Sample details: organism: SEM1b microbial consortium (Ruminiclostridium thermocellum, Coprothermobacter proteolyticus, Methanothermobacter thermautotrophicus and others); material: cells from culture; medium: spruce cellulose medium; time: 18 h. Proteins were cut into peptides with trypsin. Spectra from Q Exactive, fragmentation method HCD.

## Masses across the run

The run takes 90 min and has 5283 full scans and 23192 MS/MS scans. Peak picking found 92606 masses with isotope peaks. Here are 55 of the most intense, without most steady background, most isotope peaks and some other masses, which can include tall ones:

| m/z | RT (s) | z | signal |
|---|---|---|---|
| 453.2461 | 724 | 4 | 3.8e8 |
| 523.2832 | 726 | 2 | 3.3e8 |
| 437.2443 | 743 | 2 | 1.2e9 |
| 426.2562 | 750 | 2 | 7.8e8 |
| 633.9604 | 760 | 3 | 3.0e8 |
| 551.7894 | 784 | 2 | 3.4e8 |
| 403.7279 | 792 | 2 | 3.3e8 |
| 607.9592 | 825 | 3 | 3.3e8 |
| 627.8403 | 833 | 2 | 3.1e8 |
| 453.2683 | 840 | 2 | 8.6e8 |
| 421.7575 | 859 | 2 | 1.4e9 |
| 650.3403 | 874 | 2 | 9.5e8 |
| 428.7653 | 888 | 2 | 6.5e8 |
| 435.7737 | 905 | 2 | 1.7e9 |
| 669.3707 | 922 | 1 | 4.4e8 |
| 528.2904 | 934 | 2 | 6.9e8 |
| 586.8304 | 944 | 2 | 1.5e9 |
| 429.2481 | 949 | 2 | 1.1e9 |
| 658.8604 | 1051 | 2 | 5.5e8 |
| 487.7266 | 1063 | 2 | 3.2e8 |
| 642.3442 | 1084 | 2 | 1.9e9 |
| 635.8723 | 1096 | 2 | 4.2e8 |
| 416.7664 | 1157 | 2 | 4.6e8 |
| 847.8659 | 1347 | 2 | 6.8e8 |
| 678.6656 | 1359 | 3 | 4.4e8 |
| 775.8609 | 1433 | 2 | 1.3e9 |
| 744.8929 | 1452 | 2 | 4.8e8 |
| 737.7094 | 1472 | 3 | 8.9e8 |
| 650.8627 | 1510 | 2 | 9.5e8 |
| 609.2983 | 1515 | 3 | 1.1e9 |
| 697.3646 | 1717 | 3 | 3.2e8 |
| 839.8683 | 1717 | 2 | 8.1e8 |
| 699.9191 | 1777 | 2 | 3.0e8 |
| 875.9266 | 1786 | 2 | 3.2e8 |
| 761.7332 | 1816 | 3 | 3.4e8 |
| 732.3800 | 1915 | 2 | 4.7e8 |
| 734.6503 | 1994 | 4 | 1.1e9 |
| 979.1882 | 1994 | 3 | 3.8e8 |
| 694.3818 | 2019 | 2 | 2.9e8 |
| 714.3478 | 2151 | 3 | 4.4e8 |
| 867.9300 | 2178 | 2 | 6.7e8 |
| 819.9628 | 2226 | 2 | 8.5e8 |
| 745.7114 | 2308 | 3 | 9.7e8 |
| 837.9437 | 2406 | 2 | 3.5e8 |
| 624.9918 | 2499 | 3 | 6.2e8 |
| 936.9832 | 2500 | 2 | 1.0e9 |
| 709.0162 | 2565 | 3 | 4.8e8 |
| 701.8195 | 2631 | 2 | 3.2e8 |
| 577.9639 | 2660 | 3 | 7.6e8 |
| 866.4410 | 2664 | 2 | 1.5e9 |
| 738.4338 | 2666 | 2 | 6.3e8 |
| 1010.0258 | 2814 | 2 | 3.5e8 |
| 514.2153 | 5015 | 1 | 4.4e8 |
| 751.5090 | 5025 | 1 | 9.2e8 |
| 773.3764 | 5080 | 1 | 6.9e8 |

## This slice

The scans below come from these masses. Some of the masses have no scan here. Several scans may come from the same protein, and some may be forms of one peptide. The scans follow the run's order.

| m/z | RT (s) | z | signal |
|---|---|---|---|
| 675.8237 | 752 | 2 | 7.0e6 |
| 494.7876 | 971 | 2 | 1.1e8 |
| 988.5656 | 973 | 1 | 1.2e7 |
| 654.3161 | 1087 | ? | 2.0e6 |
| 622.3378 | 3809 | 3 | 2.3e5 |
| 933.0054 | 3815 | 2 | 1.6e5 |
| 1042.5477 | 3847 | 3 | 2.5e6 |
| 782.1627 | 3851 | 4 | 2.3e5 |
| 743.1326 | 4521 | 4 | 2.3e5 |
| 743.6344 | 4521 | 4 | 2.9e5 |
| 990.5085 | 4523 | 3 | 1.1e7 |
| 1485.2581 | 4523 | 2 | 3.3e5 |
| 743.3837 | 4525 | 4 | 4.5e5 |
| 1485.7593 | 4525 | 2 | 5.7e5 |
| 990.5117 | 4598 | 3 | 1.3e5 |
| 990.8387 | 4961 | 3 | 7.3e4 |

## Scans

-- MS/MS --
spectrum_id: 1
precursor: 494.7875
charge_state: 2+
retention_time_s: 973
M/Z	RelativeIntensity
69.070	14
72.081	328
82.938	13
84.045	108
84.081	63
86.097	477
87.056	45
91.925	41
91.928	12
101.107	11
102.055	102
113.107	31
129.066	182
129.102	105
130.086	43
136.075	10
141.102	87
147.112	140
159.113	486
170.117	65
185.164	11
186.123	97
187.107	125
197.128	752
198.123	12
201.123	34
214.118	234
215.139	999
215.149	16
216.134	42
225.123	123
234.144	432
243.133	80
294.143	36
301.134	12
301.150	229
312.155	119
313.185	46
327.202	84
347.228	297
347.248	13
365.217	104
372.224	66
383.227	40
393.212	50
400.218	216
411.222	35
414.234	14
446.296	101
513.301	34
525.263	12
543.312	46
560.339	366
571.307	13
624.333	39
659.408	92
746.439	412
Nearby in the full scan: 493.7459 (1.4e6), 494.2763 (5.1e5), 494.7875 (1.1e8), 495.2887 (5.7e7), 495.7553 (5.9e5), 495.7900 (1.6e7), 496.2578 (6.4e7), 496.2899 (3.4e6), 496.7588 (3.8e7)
Marked peaks: y1+ at 147.112 | y2+ at 234.144 | y3+ at 347.228 | y4+ at 446.296 | y5+ at 560.339 | y6+ at 659.408 | y7+ at 746.439 | b2+ at 243.133 | y1-H2O+ at 129.102 | y1-NH3+ at 130.086 | y2-H2O+ at 216.134 | y5-NH3+ at 543.312 | b2-H2O+ at 225.123 | b3-H2O+ at 312.155 | b4-H2O+ at 411.222 | b5-H2O+ at 525.263 | b6-H2O+ at 624.333 | a1+ at 102.055 | a2+ at 215.139 | int. SV-CO at 159.113 | int. VN-CO at 186.123 | int. SV at 187.107 | int. IS at 201.123 | int. VN at 214.118 | int. SVN at 301.150 | int. VNV at 313.185 | int. NVI at 327.202 | int. SVNV at 400.218 | int. ISVN at 414.234 | immonium V at 72.081 | immonium E-H2O at 84.045 | immonium K-NH3 at 84.081 | immonium L/I at 86.097 | immonium N at 87.056 | immonium K at 101.107
Top candidate: EISVNVISK
Conf.: 99%

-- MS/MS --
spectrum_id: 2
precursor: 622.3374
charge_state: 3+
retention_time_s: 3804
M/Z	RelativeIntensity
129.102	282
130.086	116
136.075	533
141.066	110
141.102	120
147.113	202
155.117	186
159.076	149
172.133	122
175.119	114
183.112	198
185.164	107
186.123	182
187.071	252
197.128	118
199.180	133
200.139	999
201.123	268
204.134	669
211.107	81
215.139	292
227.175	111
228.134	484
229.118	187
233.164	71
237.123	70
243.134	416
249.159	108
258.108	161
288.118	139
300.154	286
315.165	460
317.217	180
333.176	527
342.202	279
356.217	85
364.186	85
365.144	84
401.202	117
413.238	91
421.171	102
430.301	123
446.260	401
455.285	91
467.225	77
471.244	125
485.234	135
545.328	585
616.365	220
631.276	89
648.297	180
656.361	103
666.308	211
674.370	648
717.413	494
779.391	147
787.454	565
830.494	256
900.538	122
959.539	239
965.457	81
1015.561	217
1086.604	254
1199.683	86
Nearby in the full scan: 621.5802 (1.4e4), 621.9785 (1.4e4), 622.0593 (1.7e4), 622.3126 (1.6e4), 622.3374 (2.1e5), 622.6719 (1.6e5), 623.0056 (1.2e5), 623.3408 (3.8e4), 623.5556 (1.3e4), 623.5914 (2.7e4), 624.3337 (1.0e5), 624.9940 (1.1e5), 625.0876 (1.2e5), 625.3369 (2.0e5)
Marked peaks: y1+ at 147.113 | y2+ at 204.134 | y3+ at 333.176 | y4+ at 446.260 | y5+ at 545.328 | y6+ at 674.370 | y7+ at 787.454 | y8+ at 900.538 | y9+ at 1015.561 | y10+ at 1086.604 | y11+ at 1199.683 | b2+ at 228.134 | b3+ at 315.165 | b6+ at 666.308 | b7+ at 779.391 | b9+ at 965.457 | y1-H2O+ at 129.102 | y1-NH3+ at 130.086 | y2-H2O+ at 186.123 | y6-H2O+ at 656.361 | b2-NH3+ at 211.107 | b5-H2O+ at 485.234 | b6-H2O+ at 648.297 | a2+ at 200.139 | int. AD-CO at 159.076 | int. IS-H2O at 183.112 | int. AD at 187.071 | int. LL-CO at 199.180 | int. IS at 201.123 | int. LE-CO at 215.139 | int. LL at 227.175 | int. DL at 229.118 | int. LE at 243.134 | int. IAD at 300.154 | int. DLL at 342.202 | int. LLE at 356.217 | int. IADL at 413.238 | int. LLEV at 455.285 | int. DLLE at 471.244 | immonium Y at 136.075
Top candidate: NISSTYIADLLEVIEGK
Conf.: 99%

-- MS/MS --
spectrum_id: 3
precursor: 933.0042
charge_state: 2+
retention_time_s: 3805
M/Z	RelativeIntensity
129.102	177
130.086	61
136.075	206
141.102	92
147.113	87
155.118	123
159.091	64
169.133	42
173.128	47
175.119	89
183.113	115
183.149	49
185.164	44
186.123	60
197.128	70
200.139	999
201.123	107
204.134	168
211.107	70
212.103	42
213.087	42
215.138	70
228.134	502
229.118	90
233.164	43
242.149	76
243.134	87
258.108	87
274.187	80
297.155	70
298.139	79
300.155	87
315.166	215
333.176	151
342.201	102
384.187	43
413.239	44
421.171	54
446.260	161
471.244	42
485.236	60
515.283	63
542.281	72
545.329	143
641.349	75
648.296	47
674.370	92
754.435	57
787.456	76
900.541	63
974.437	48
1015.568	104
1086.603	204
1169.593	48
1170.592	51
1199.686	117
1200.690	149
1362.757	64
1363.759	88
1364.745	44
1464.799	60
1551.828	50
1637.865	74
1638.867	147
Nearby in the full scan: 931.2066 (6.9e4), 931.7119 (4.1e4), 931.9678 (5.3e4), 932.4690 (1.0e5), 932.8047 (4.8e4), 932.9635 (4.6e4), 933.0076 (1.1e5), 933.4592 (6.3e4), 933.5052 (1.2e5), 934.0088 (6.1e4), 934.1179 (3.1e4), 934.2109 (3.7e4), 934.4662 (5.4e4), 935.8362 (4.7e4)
The same neutral mass as scan 2, in a different charge state and at about the same time. The peaks in common include scan 2's y4+, y5+, y6+, y7+, y8+, y9+, y10+ and y11+.
Marked peaks: y1+ at 147.113 | y2+ at 204.134 | y3+ at 333.176 | y4+ at 446.260 | y5+ at 545.329 | y6+ at 674.370 | y7+ at 787.456 | y8+ at 900.541 | y9+ at 1015.568 | y10+ at 1086.603 | y11+ at 1199.686 | y12+ at 1362.757 | y15+ at 1637.865 | b2+ at 228.134 | b3+ at 315.166 | y1-H2O+ at 129.102 | y1-NH3+ at 130.086 | y2-H2O+ at 186.123 | b2-NH3+ at 211.107 | b3-H2O+ at 297.155 | b3-NH3+ at 298.139 | b4-H2O+ at 384.187 | b5-H2O+ at 485.236 | b6-H2O+ at 648.296 | a2+ at 200.139 | int. IS-CO at 173.128 | int. IS-H2O at 183.113 | int. IS at 201.123 | int. LE-CO at 215.138 | int. DL at 229.118 | int. LE at 243.134 | int. IAD at 300.155 | int. DLL at 342.201 | int. IADL at 413.239 | int. DLLE at 471.244 | immonium Y at 136.075 | y11+ iso1 at 1200.690 | y12+ iso1 at 1363.759
Top candidate: NISSTYIADLLEVIEGK
Conf.: 99%

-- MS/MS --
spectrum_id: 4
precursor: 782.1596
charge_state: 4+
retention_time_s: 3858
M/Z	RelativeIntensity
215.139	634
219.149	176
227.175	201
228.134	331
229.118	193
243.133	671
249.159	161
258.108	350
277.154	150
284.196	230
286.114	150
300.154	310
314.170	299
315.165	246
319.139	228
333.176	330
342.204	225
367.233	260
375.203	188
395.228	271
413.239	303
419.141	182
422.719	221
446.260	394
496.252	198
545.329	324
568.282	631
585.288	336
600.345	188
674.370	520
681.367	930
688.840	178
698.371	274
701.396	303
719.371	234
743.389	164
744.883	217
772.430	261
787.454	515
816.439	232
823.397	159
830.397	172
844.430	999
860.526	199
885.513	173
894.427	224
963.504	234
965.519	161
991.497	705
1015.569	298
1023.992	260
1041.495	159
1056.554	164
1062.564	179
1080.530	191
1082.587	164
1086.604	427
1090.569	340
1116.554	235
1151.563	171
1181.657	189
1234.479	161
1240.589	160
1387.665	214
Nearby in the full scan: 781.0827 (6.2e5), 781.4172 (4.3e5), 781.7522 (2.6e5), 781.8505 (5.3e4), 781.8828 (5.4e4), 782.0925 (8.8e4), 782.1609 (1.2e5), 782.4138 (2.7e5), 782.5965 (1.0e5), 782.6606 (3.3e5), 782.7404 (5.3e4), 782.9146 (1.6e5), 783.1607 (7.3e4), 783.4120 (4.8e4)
Relative to scan 3, the neutral mass is about 1260.62 Da heavier. Recurring here: scan 3's y3+, y4+, y5+, y6+, y7+, y9+ and y10+.
Marked peaks: y3+ at 333.176 | y4+ at 446.260 | y5+ at 545.329 | y6+ at 674.370 | y7+ at 787.454 | y9+ at 1015.569 | y10+ at 1086.604 | y11++ at 600.345 | b5+ at 568.282 | b6+ at 681.367 | b7+ at 844.430 | b7++ at 422.719 | b8+ at 991.497 | b8++ at 496.252 | b9+ at 1090.569 | b13++ at 744.883 | y3-H2O+ at 315.165 | b15-NH3++ at 823.397 | a7+ at 816.439 | a8+ at 963.504 | int. EI-CO at 215.139 | int. LL at 227.175 | int. NI at 228.134 | int. DL at 229.118 | int. EI at 243.133 | int. IY-CO at 249.159 | int. IY at 277.154 | int. GNN at 286.114 | int. IAD at 300.154 | int. DLL at 342.204 | int. IADL at 413.239
Top candidate: RNAPEIYFVGNNISSTYIADLLEVIEGK
Conf.: 99%

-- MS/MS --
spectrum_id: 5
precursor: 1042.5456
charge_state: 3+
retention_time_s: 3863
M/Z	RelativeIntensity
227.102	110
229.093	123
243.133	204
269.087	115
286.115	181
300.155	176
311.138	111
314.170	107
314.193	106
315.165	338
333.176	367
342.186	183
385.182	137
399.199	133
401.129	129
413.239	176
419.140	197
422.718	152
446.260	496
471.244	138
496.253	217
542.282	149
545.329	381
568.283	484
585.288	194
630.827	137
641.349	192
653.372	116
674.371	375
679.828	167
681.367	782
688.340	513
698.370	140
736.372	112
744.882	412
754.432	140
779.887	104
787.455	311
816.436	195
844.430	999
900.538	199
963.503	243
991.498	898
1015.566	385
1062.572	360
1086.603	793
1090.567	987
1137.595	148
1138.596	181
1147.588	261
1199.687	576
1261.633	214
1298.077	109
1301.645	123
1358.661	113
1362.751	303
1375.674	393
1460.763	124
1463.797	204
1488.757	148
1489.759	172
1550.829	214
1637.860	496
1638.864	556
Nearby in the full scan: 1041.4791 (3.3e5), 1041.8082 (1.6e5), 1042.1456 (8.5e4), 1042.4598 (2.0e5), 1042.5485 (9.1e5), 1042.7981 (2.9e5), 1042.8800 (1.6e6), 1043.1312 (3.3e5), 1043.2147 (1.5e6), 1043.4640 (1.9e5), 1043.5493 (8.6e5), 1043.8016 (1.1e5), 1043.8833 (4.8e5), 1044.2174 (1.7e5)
Same neutral mass as scan 4, at another charge and at about the same time. Shared peaks include that scan's b13++, y3+, y4+, y5+, y6+, y7+, y9+ and y10+.
Marked peaks: y3+ at 333.176 | y4+ at 446.260 | y5+ at 545.329 | y6+ at 674.371 | y7+ at 787.455 | y8+ at 900.538 | y9+ at 1015.566 | y10+ at 1086.603 | y11+ at 1199.687 | y12+ at 1362.751 | y13+ at 1463.797 | y14+ at 1550.829 | y15+ at 1637.860 | b3+ at 342.186 | b5+ at 568.283 | b6+ at 681.367 | b7+ at 844.430 | b7++ at 422.718 | b8+ at 991.498 | b8++ at 496.253 | b9+ at 1090.567 | b10+ at 1147.588 | b11+ at 1261.633 | b12+ at 1375.674 | b12++ at 688.340 | b13+ at 1488.757 | b13++ at 744.882 | y3-H2O+ at 315.165 | b12-NH3++ at 679.828 | b13-NH3++ at 736.372 | b14-NH3++ at 779.887 | a3+ at 314.193 | a6+ at 653.372 | a7+ at 816.436 | a8+ at 963.503 | a9+ at 1062.572 | a13+ at 1460.763 | int. PE at 227.102 | int. NN at 229.093 | int. EI at 243.133 | int. GNN at 286.115 | int. IAD at 300.155 | int. YF at 311.138 | int. VGNN at 385.182 | int. GNNI at 399.199 | int. IADL at 413.239 | int. DLLE at 471.244 | b13+ iso1 at 1489.759 | y15+ iso1 at 1638.864
Top candidate: RNAPEIYFVGNNISSTYIADLLEVIEGK
Conf.: 99%

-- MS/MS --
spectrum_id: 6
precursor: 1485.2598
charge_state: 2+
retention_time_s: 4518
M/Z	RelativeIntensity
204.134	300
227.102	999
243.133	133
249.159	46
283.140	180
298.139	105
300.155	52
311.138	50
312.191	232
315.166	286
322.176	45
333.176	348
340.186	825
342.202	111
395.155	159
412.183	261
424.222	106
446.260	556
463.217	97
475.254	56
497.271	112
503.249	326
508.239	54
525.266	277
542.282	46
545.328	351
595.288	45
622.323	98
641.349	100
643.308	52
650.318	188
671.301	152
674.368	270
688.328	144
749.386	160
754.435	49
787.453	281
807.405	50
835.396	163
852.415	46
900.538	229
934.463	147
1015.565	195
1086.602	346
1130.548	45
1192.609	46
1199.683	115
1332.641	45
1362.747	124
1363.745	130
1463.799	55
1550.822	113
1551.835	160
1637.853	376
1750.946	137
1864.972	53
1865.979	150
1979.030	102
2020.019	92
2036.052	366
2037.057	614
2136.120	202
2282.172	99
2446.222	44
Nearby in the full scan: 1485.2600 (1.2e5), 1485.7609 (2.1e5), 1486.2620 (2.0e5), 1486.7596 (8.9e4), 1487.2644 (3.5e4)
Relative to scan 4, the neutral mass is about 156.10 Da lighter. The peaks in common include scan 4's y3+, y4+, y5+, y6+, y7+, y9+ and y10+. Moved by the same mass: scan 4's b5+ to 412.183 (b4+ here), b6+ to 525.266 (b5+ here), b7+ to 688.328 (b6+ here), b8+ to 835.396 (b7+ here), b9+ to 934.463 (b8+ here).
Marked peaks: y2+ at 204.134 | y3+ at 333.176 | y4+ at 446.260 | y5+ at 545.328 | y6+ at 674.368 | y7+ at 787.453 | y8+ at 900.538 | y9+ at 1015.565 | y10+ at 1086.602 | y11+ at 1199.683 | y12+ at 1362.747 | y13+ at 1463.799 | y14+ at 1550.822 | y15+ at 1637.853 | y16+ at 1750.946 | y17+ at 1864.972 | y18+ at 1979.030 | y19+ at 2036.052 | y21+ at 2282.172 | b3+ at 283.140 | b4+ at 412.183 | b5+ at 525.266 | b6+ at 688.328 | b7+ at 835.396 | b8+ at 934.463 | b12+ at 1332.641 | y3-H2O+ at 315.166 | b4-NH3+ at 395.155 | b5-NH3+ at 508.239 | b6-NH3+ at 671.301 | a5+ at 497.271 | a7+ at 807.405 | int. PE at 227.102 | int. EI at 243.133 | int. APE at 298.139 | int. IAD at 300.155 | int. YF at 311.138 | int. PEI-H2O at 322.176 | int. PEI at 340.186 | int. DLL at 342.202 | int. IYF at 424.222 | int. YIAD at 463.217 | int. PEIY at 503.249 | int. PEIYF at 650.318 | int. PEIYFV at 749.386 | y12+ iso1 at 1363.745 | y14+ iso1 at 1551.835 | y19+ iso1 at 2037.057
Top candidate: NAPEIYFVGNNISSTYIADLLEVIEGK
Conf.: 99%

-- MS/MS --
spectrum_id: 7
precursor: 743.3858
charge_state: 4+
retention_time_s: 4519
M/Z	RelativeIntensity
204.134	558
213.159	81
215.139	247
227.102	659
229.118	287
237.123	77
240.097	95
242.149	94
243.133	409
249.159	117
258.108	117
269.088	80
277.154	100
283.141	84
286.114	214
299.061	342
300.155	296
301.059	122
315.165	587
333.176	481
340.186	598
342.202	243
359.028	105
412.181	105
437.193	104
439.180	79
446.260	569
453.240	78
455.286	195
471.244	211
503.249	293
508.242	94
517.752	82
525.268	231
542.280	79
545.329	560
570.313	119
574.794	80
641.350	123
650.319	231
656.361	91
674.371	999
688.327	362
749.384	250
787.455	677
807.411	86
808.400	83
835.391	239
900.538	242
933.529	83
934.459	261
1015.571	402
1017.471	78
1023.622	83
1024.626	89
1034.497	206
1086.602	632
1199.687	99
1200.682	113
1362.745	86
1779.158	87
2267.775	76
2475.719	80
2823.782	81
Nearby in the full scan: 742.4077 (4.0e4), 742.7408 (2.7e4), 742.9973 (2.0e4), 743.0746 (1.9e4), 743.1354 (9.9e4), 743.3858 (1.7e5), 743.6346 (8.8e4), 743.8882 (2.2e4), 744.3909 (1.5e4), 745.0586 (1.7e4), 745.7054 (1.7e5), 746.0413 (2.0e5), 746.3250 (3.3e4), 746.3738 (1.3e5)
Marked peaks: y2+ at 204.134 | y3+ at 333.176 | y4+ at 446.260 | y5+ at 545.329 | y6+ at 674.371 | y7+ at 787.455 | y8+ at 900.538 | y9+ at 1015.571 | y10+ at 1086.602 | y11+ at 1199.687 | y12+ at 1362.745 | b3+ at 283.141 | b4+ at 412.181 | b5+ at 525.268 | b6+ at 688.327 | b7+ at 835.391 | b8+ at 934.459 | y3-H2O+ at 315.165 | y6-H2O+ at 656.361 | b5-NH3+ at 508.242 | int. VI at 213.159 | int. EI-CO at 215.139 | int. PE at 227.102 | int. DL at 229.118 | int. EI at 243.133 | int. IY-CO at 249.159 | int. IY at 277.154 | int. GNN at 286.114 | int. IAD at 300.155 | int. PEI at 340.186 | int. DLL at 342.202 | int. SSTY at 439.180 | int. LLEV at 455.286 | int. DLLE at 471.244 | int. PEIY at 503.249 | int. PEIYF at 650.319 | int. PEIYFV at 749.384 | y11+ iso1 at 1200.682
Top candidate: NAPEIYFVGNNISSTYIADLLEVIEGK with an M+1 precursor
Conf.: 95%

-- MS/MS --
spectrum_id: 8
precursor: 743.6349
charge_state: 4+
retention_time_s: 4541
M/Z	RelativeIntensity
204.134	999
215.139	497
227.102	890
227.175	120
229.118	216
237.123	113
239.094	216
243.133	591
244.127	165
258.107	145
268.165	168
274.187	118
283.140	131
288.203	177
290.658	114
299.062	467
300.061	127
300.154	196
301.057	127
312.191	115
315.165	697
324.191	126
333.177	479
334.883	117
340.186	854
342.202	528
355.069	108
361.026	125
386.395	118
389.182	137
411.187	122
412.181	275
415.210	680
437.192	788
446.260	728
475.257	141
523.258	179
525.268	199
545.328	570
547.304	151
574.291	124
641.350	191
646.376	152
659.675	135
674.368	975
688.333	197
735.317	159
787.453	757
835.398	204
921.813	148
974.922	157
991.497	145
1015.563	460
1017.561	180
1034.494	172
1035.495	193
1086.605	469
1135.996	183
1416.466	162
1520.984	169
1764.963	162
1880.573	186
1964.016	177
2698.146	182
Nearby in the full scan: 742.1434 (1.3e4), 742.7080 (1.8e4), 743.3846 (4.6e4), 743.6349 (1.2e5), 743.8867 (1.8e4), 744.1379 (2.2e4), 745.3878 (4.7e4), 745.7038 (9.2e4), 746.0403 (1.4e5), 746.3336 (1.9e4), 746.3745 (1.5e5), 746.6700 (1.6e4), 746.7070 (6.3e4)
Marked peaks: y2+ at 204.134 | y3+ at 333.177 | y4+ at 446.260 | y5+ at 545.328 | y6+ at 674.368 | y7+ at 787.453 | y9+ at 1015.563 | y10+ at 1086.605 | b3+ at 283.140 | b4+ at 412.181 | b5+ at 525.268 | b6+ at 688.333 | b7+ at 835.398 | b9+ at 991.497 | y3-H2O+ at 315.165 | int. IAD at 300.154 | int. PEI at 340.186 | int. DLL at 342.202
Top candidate: NAPEIYFVGNNISSTYIADLLEVIEGK with an M+2 precursor
Conf.: 95%

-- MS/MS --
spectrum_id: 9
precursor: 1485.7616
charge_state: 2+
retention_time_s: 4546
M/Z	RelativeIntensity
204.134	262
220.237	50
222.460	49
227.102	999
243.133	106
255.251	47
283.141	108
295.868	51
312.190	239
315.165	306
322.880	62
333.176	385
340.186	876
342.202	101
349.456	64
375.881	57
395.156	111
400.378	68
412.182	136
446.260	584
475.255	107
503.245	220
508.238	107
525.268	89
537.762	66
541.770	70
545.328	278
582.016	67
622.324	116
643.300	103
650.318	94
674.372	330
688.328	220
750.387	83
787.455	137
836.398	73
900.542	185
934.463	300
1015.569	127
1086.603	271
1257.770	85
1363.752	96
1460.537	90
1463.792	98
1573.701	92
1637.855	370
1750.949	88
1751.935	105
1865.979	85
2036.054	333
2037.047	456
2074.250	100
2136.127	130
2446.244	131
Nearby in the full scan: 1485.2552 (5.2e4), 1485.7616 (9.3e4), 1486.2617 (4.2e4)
Relative to scan 6, the neutral mass is about 1.00 Da heavier. Recurring here: that scan's y6+, y7+, y8+, y9+, y10+, y13+, y15+ and y16+. Moved by the same mass: scan 6's y17+ to 1865.979, y19+ to 2037.047.
Marked peaks: y2+ at 204.134 | y3+ at 333.176 | y4+ at 446.260 | y5+ at 545.328 | y6+ at 674.372 | y7+ at 787.455 | y8+ at 900.542 | y9+ at 1015.569 | y10+ at 1086.603 | y13+ at 1463.792 | y15+ at 1637.855 | y16+ at 1750.949 | y17+ at 1865.979 | y19+ at 2037.047 | y20+ at 2136.127 | y22+ at 2446.244 | b3+ at 283.141 | b4+ at 412.182 | b5+ at 525.268 | b6+ at 688.328 | b8+ at 934.463 | y3-H2O+ at 315.165 | b4-NH3+ at 395.156 | b5-NH3+ at 508.238 | int. PE at 227.102 | int. EI at 243.133 | int. PEI at 340.186 | int. DLL at 342.202 | int. PEIYF at 650.318
Top candidate: NAPEIYFVGNN[Deamidated]ISSTYIADLLEVIEGK
Conf.: 70%
Runners-up: NAPEIYFVGN[Deamidated]NISSTYIADLLEVIEGK [20%]; NAPEIYFVGNNISSTYIADLLEVIEGK with an M+1 precursor [5%]

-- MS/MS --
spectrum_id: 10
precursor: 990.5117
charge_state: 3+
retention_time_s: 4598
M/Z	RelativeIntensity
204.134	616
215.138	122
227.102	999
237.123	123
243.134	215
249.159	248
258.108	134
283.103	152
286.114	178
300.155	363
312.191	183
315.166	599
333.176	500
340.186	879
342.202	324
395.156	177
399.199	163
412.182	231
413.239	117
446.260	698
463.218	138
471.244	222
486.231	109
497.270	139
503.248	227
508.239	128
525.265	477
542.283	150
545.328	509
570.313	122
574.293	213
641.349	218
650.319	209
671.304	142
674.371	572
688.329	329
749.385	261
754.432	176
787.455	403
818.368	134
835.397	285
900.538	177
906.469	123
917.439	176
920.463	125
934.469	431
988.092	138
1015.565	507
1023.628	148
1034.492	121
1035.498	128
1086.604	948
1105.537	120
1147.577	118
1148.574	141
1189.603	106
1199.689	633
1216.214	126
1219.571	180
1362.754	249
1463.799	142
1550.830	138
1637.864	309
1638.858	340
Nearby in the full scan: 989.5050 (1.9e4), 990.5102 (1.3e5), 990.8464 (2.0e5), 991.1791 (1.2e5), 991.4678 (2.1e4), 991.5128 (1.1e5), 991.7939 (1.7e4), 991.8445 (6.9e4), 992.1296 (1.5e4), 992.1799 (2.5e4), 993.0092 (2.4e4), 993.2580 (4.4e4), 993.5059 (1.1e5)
The same neutral mass as scan 6, at another charge. Recurring here: scan 6's y8+, y9+, y10+, y11+, y12+, y13+, y14+ and y15+.
Marked peaks: y2+ at 204.134 | y3+ at 333.176 | y4+ at 446.260 | y5+ at 545.328 | y6+ at 674.371 | y7+ at 787.455 | y8+ at 900.538 | y9+ at 1015.565 | y10+ at 1086.604 | y11+ at 1199.689 | y12+ at 1362.754 | y13+ at 1463.799 | y14+ at 1550.830 | y15+ at 1637.864 | b4+ at 412.182 | b5+ at 525.265 | b6+ at 688.329 | b7+ at 835.397 | b8+ at 934.469 | b10+ at 1105.537 | b11+ at 1219.571 | y3-H2O+ at 315.166 | b4-NH3+ at 395.156 | b5-NH3+ at 508.239 | b6-NH3+ at 671.304 | b7-NH3+ at 818.368 | b8-NH3+ at 917.439 | a5+ at 497.270 | a8+ at 906.469 | int. EI-CO at 215.138 | int. PE at 227.102 | int. EI at 243.134 | int. GNN at 286.114 | int. IAD at 300.155 | int. PEI at 340.186 | int. DLL at 342.202 | int. GNNI at 399.199 | int. IADL at 413.239 | int. YIAD at 463.218 | int. DLLE at 471.244 | int. PEIY at 503.248 | int. PEIYF at 650.319 | int. PEIYFV at 749.385 | y15+ iso1 at 1638.858
Top candidate: NAPEIYFVGNNISSTYIADLLEVIEGK
Conf.: 99%

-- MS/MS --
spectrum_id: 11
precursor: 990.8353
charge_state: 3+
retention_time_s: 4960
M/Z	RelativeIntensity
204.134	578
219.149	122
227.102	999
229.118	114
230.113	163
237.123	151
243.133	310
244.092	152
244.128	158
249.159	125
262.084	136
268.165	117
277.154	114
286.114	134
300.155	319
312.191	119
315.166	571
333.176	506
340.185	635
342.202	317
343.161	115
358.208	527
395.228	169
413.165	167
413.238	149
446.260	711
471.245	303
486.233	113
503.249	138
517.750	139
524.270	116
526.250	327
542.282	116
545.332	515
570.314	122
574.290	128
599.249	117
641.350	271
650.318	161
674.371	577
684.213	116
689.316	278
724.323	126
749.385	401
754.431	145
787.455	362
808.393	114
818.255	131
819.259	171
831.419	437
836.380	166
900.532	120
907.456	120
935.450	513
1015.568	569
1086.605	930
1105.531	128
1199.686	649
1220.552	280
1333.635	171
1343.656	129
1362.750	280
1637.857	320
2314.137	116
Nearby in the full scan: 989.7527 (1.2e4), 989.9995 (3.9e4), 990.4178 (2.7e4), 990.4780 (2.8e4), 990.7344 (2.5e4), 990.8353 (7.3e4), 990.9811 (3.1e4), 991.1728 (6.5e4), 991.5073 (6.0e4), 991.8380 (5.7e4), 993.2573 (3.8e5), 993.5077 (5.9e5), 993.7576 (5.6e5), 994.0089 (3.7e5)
Compared with scan 10, this peptide measures about 0.97 Da heavier. Shared peaks include that scan's y6+, y7+, y8+, y9+, y10+, y11+, y12+ and y15+. Shifted by that mass: scan 10's b6+ to 689.316, b7+ to 836.380, b8+ to 935.450, b11+ to 1220.552.
Marked peaks: y2+ at 204.134 | y3+ at 333.176 | y4+ at 446.260 | y5+ at 545.332 | y6+ at 674.371 | y7+ at 787.455 | y8+ at 900.532 | y9+ at 1015.568 | y10+ at 1086.605 | y11+ at 1199.686 | y12+ at 1362.750 | y15+ at 1637.857 | b4+ at 413.165 | b5+ at 526.250 | b6+ at 689.316 | b7+ at 836.380 | b8+ at 935.450 | b11+ at 1220.552 | b12+ at 1333.635 | y3-H2O+ at 315.166 | a8+ at 907.456 | int. PE at 227.102 | int. DL at 229.118 | int. EI at 243.133 | int. IY-CO at 249.159 | int. IY at 277.154 | int. GNN at 286.114 | int. IAD at 300.155 | int. PEI at 340.185 | int. DLL at 342.202 | int. IADL at 413.238 | int. DLLE at 471.245 | int. PEIY at 503.249 | int. PEIYF at 650.318 | int. PEIYFV at 749.385
Top candidate: N[Deamidated]APEIYFVGNNISSTYIADLLEVIEGK
Conf.: 95%

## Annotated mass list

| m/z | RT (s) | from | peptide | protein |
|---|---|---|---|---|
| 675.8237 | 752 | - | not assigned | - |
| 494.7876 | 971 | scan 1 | EISVNVISK | pgi |
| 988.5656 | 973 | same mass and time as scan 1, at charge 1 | EISVNVISK | pgi |
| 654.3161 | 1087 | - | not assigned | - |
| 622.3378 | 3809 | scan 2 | NISSTYIADLLEVIEGK | pgi |
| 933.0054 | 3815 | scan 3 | NISSTYIADLLEVIEGK | pgi |
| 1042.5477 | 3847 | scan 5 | RNAPEIYFVGNNISSTYIADLLEVIEGK | pgi |
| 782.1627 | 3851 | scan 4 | RNAPEIYFVGNNISSTYIADLLEVIEGK | pgi |
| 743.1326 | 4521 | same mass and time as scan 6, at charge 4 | NAPEIYFVGNNISSTYIADLLEVIEGK | pgi |
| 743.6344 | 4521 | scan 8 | NAPEIYFVGNNISSTYIADLLEVIEGK with an M+2 precursor | pgi |
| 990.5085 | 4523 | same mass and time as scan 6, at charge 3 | NAPEIYFVGNNISSTYIADLLEVIEGK | pgi |
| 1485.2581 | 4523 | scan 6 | NAPEIYFVGNNISSTYIADLLEVIEGK | pgi |
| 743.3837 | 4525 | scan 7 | NAPEIYFVGNNISSTYIADLLEVIEGK with an M+1 precursor | pgi |
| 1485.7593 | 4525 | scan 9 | NAPEIYFVGNN[Deamidated]ISSTYIADLLEVIEGK (modification uncertain) | pgi |
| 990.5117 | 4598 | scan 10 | NAPEIYFVGNNISSTYIADLLEVIEGK | pgi |
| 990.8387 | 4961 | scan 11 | N[Deamidated]APEIYFVGNNISSTYIADLLEVIEGK | pgi |

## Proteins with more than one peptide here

- Scans 1, 2, 3, 4, 5, 6, 7, 8, 9, 10 and 11: 4 peptides of Glucose-6-phosphate isomerase (pgi, A3DBX9, Acetivibrio thermocellus). These scans cover residues 108-144 of its 448 residues.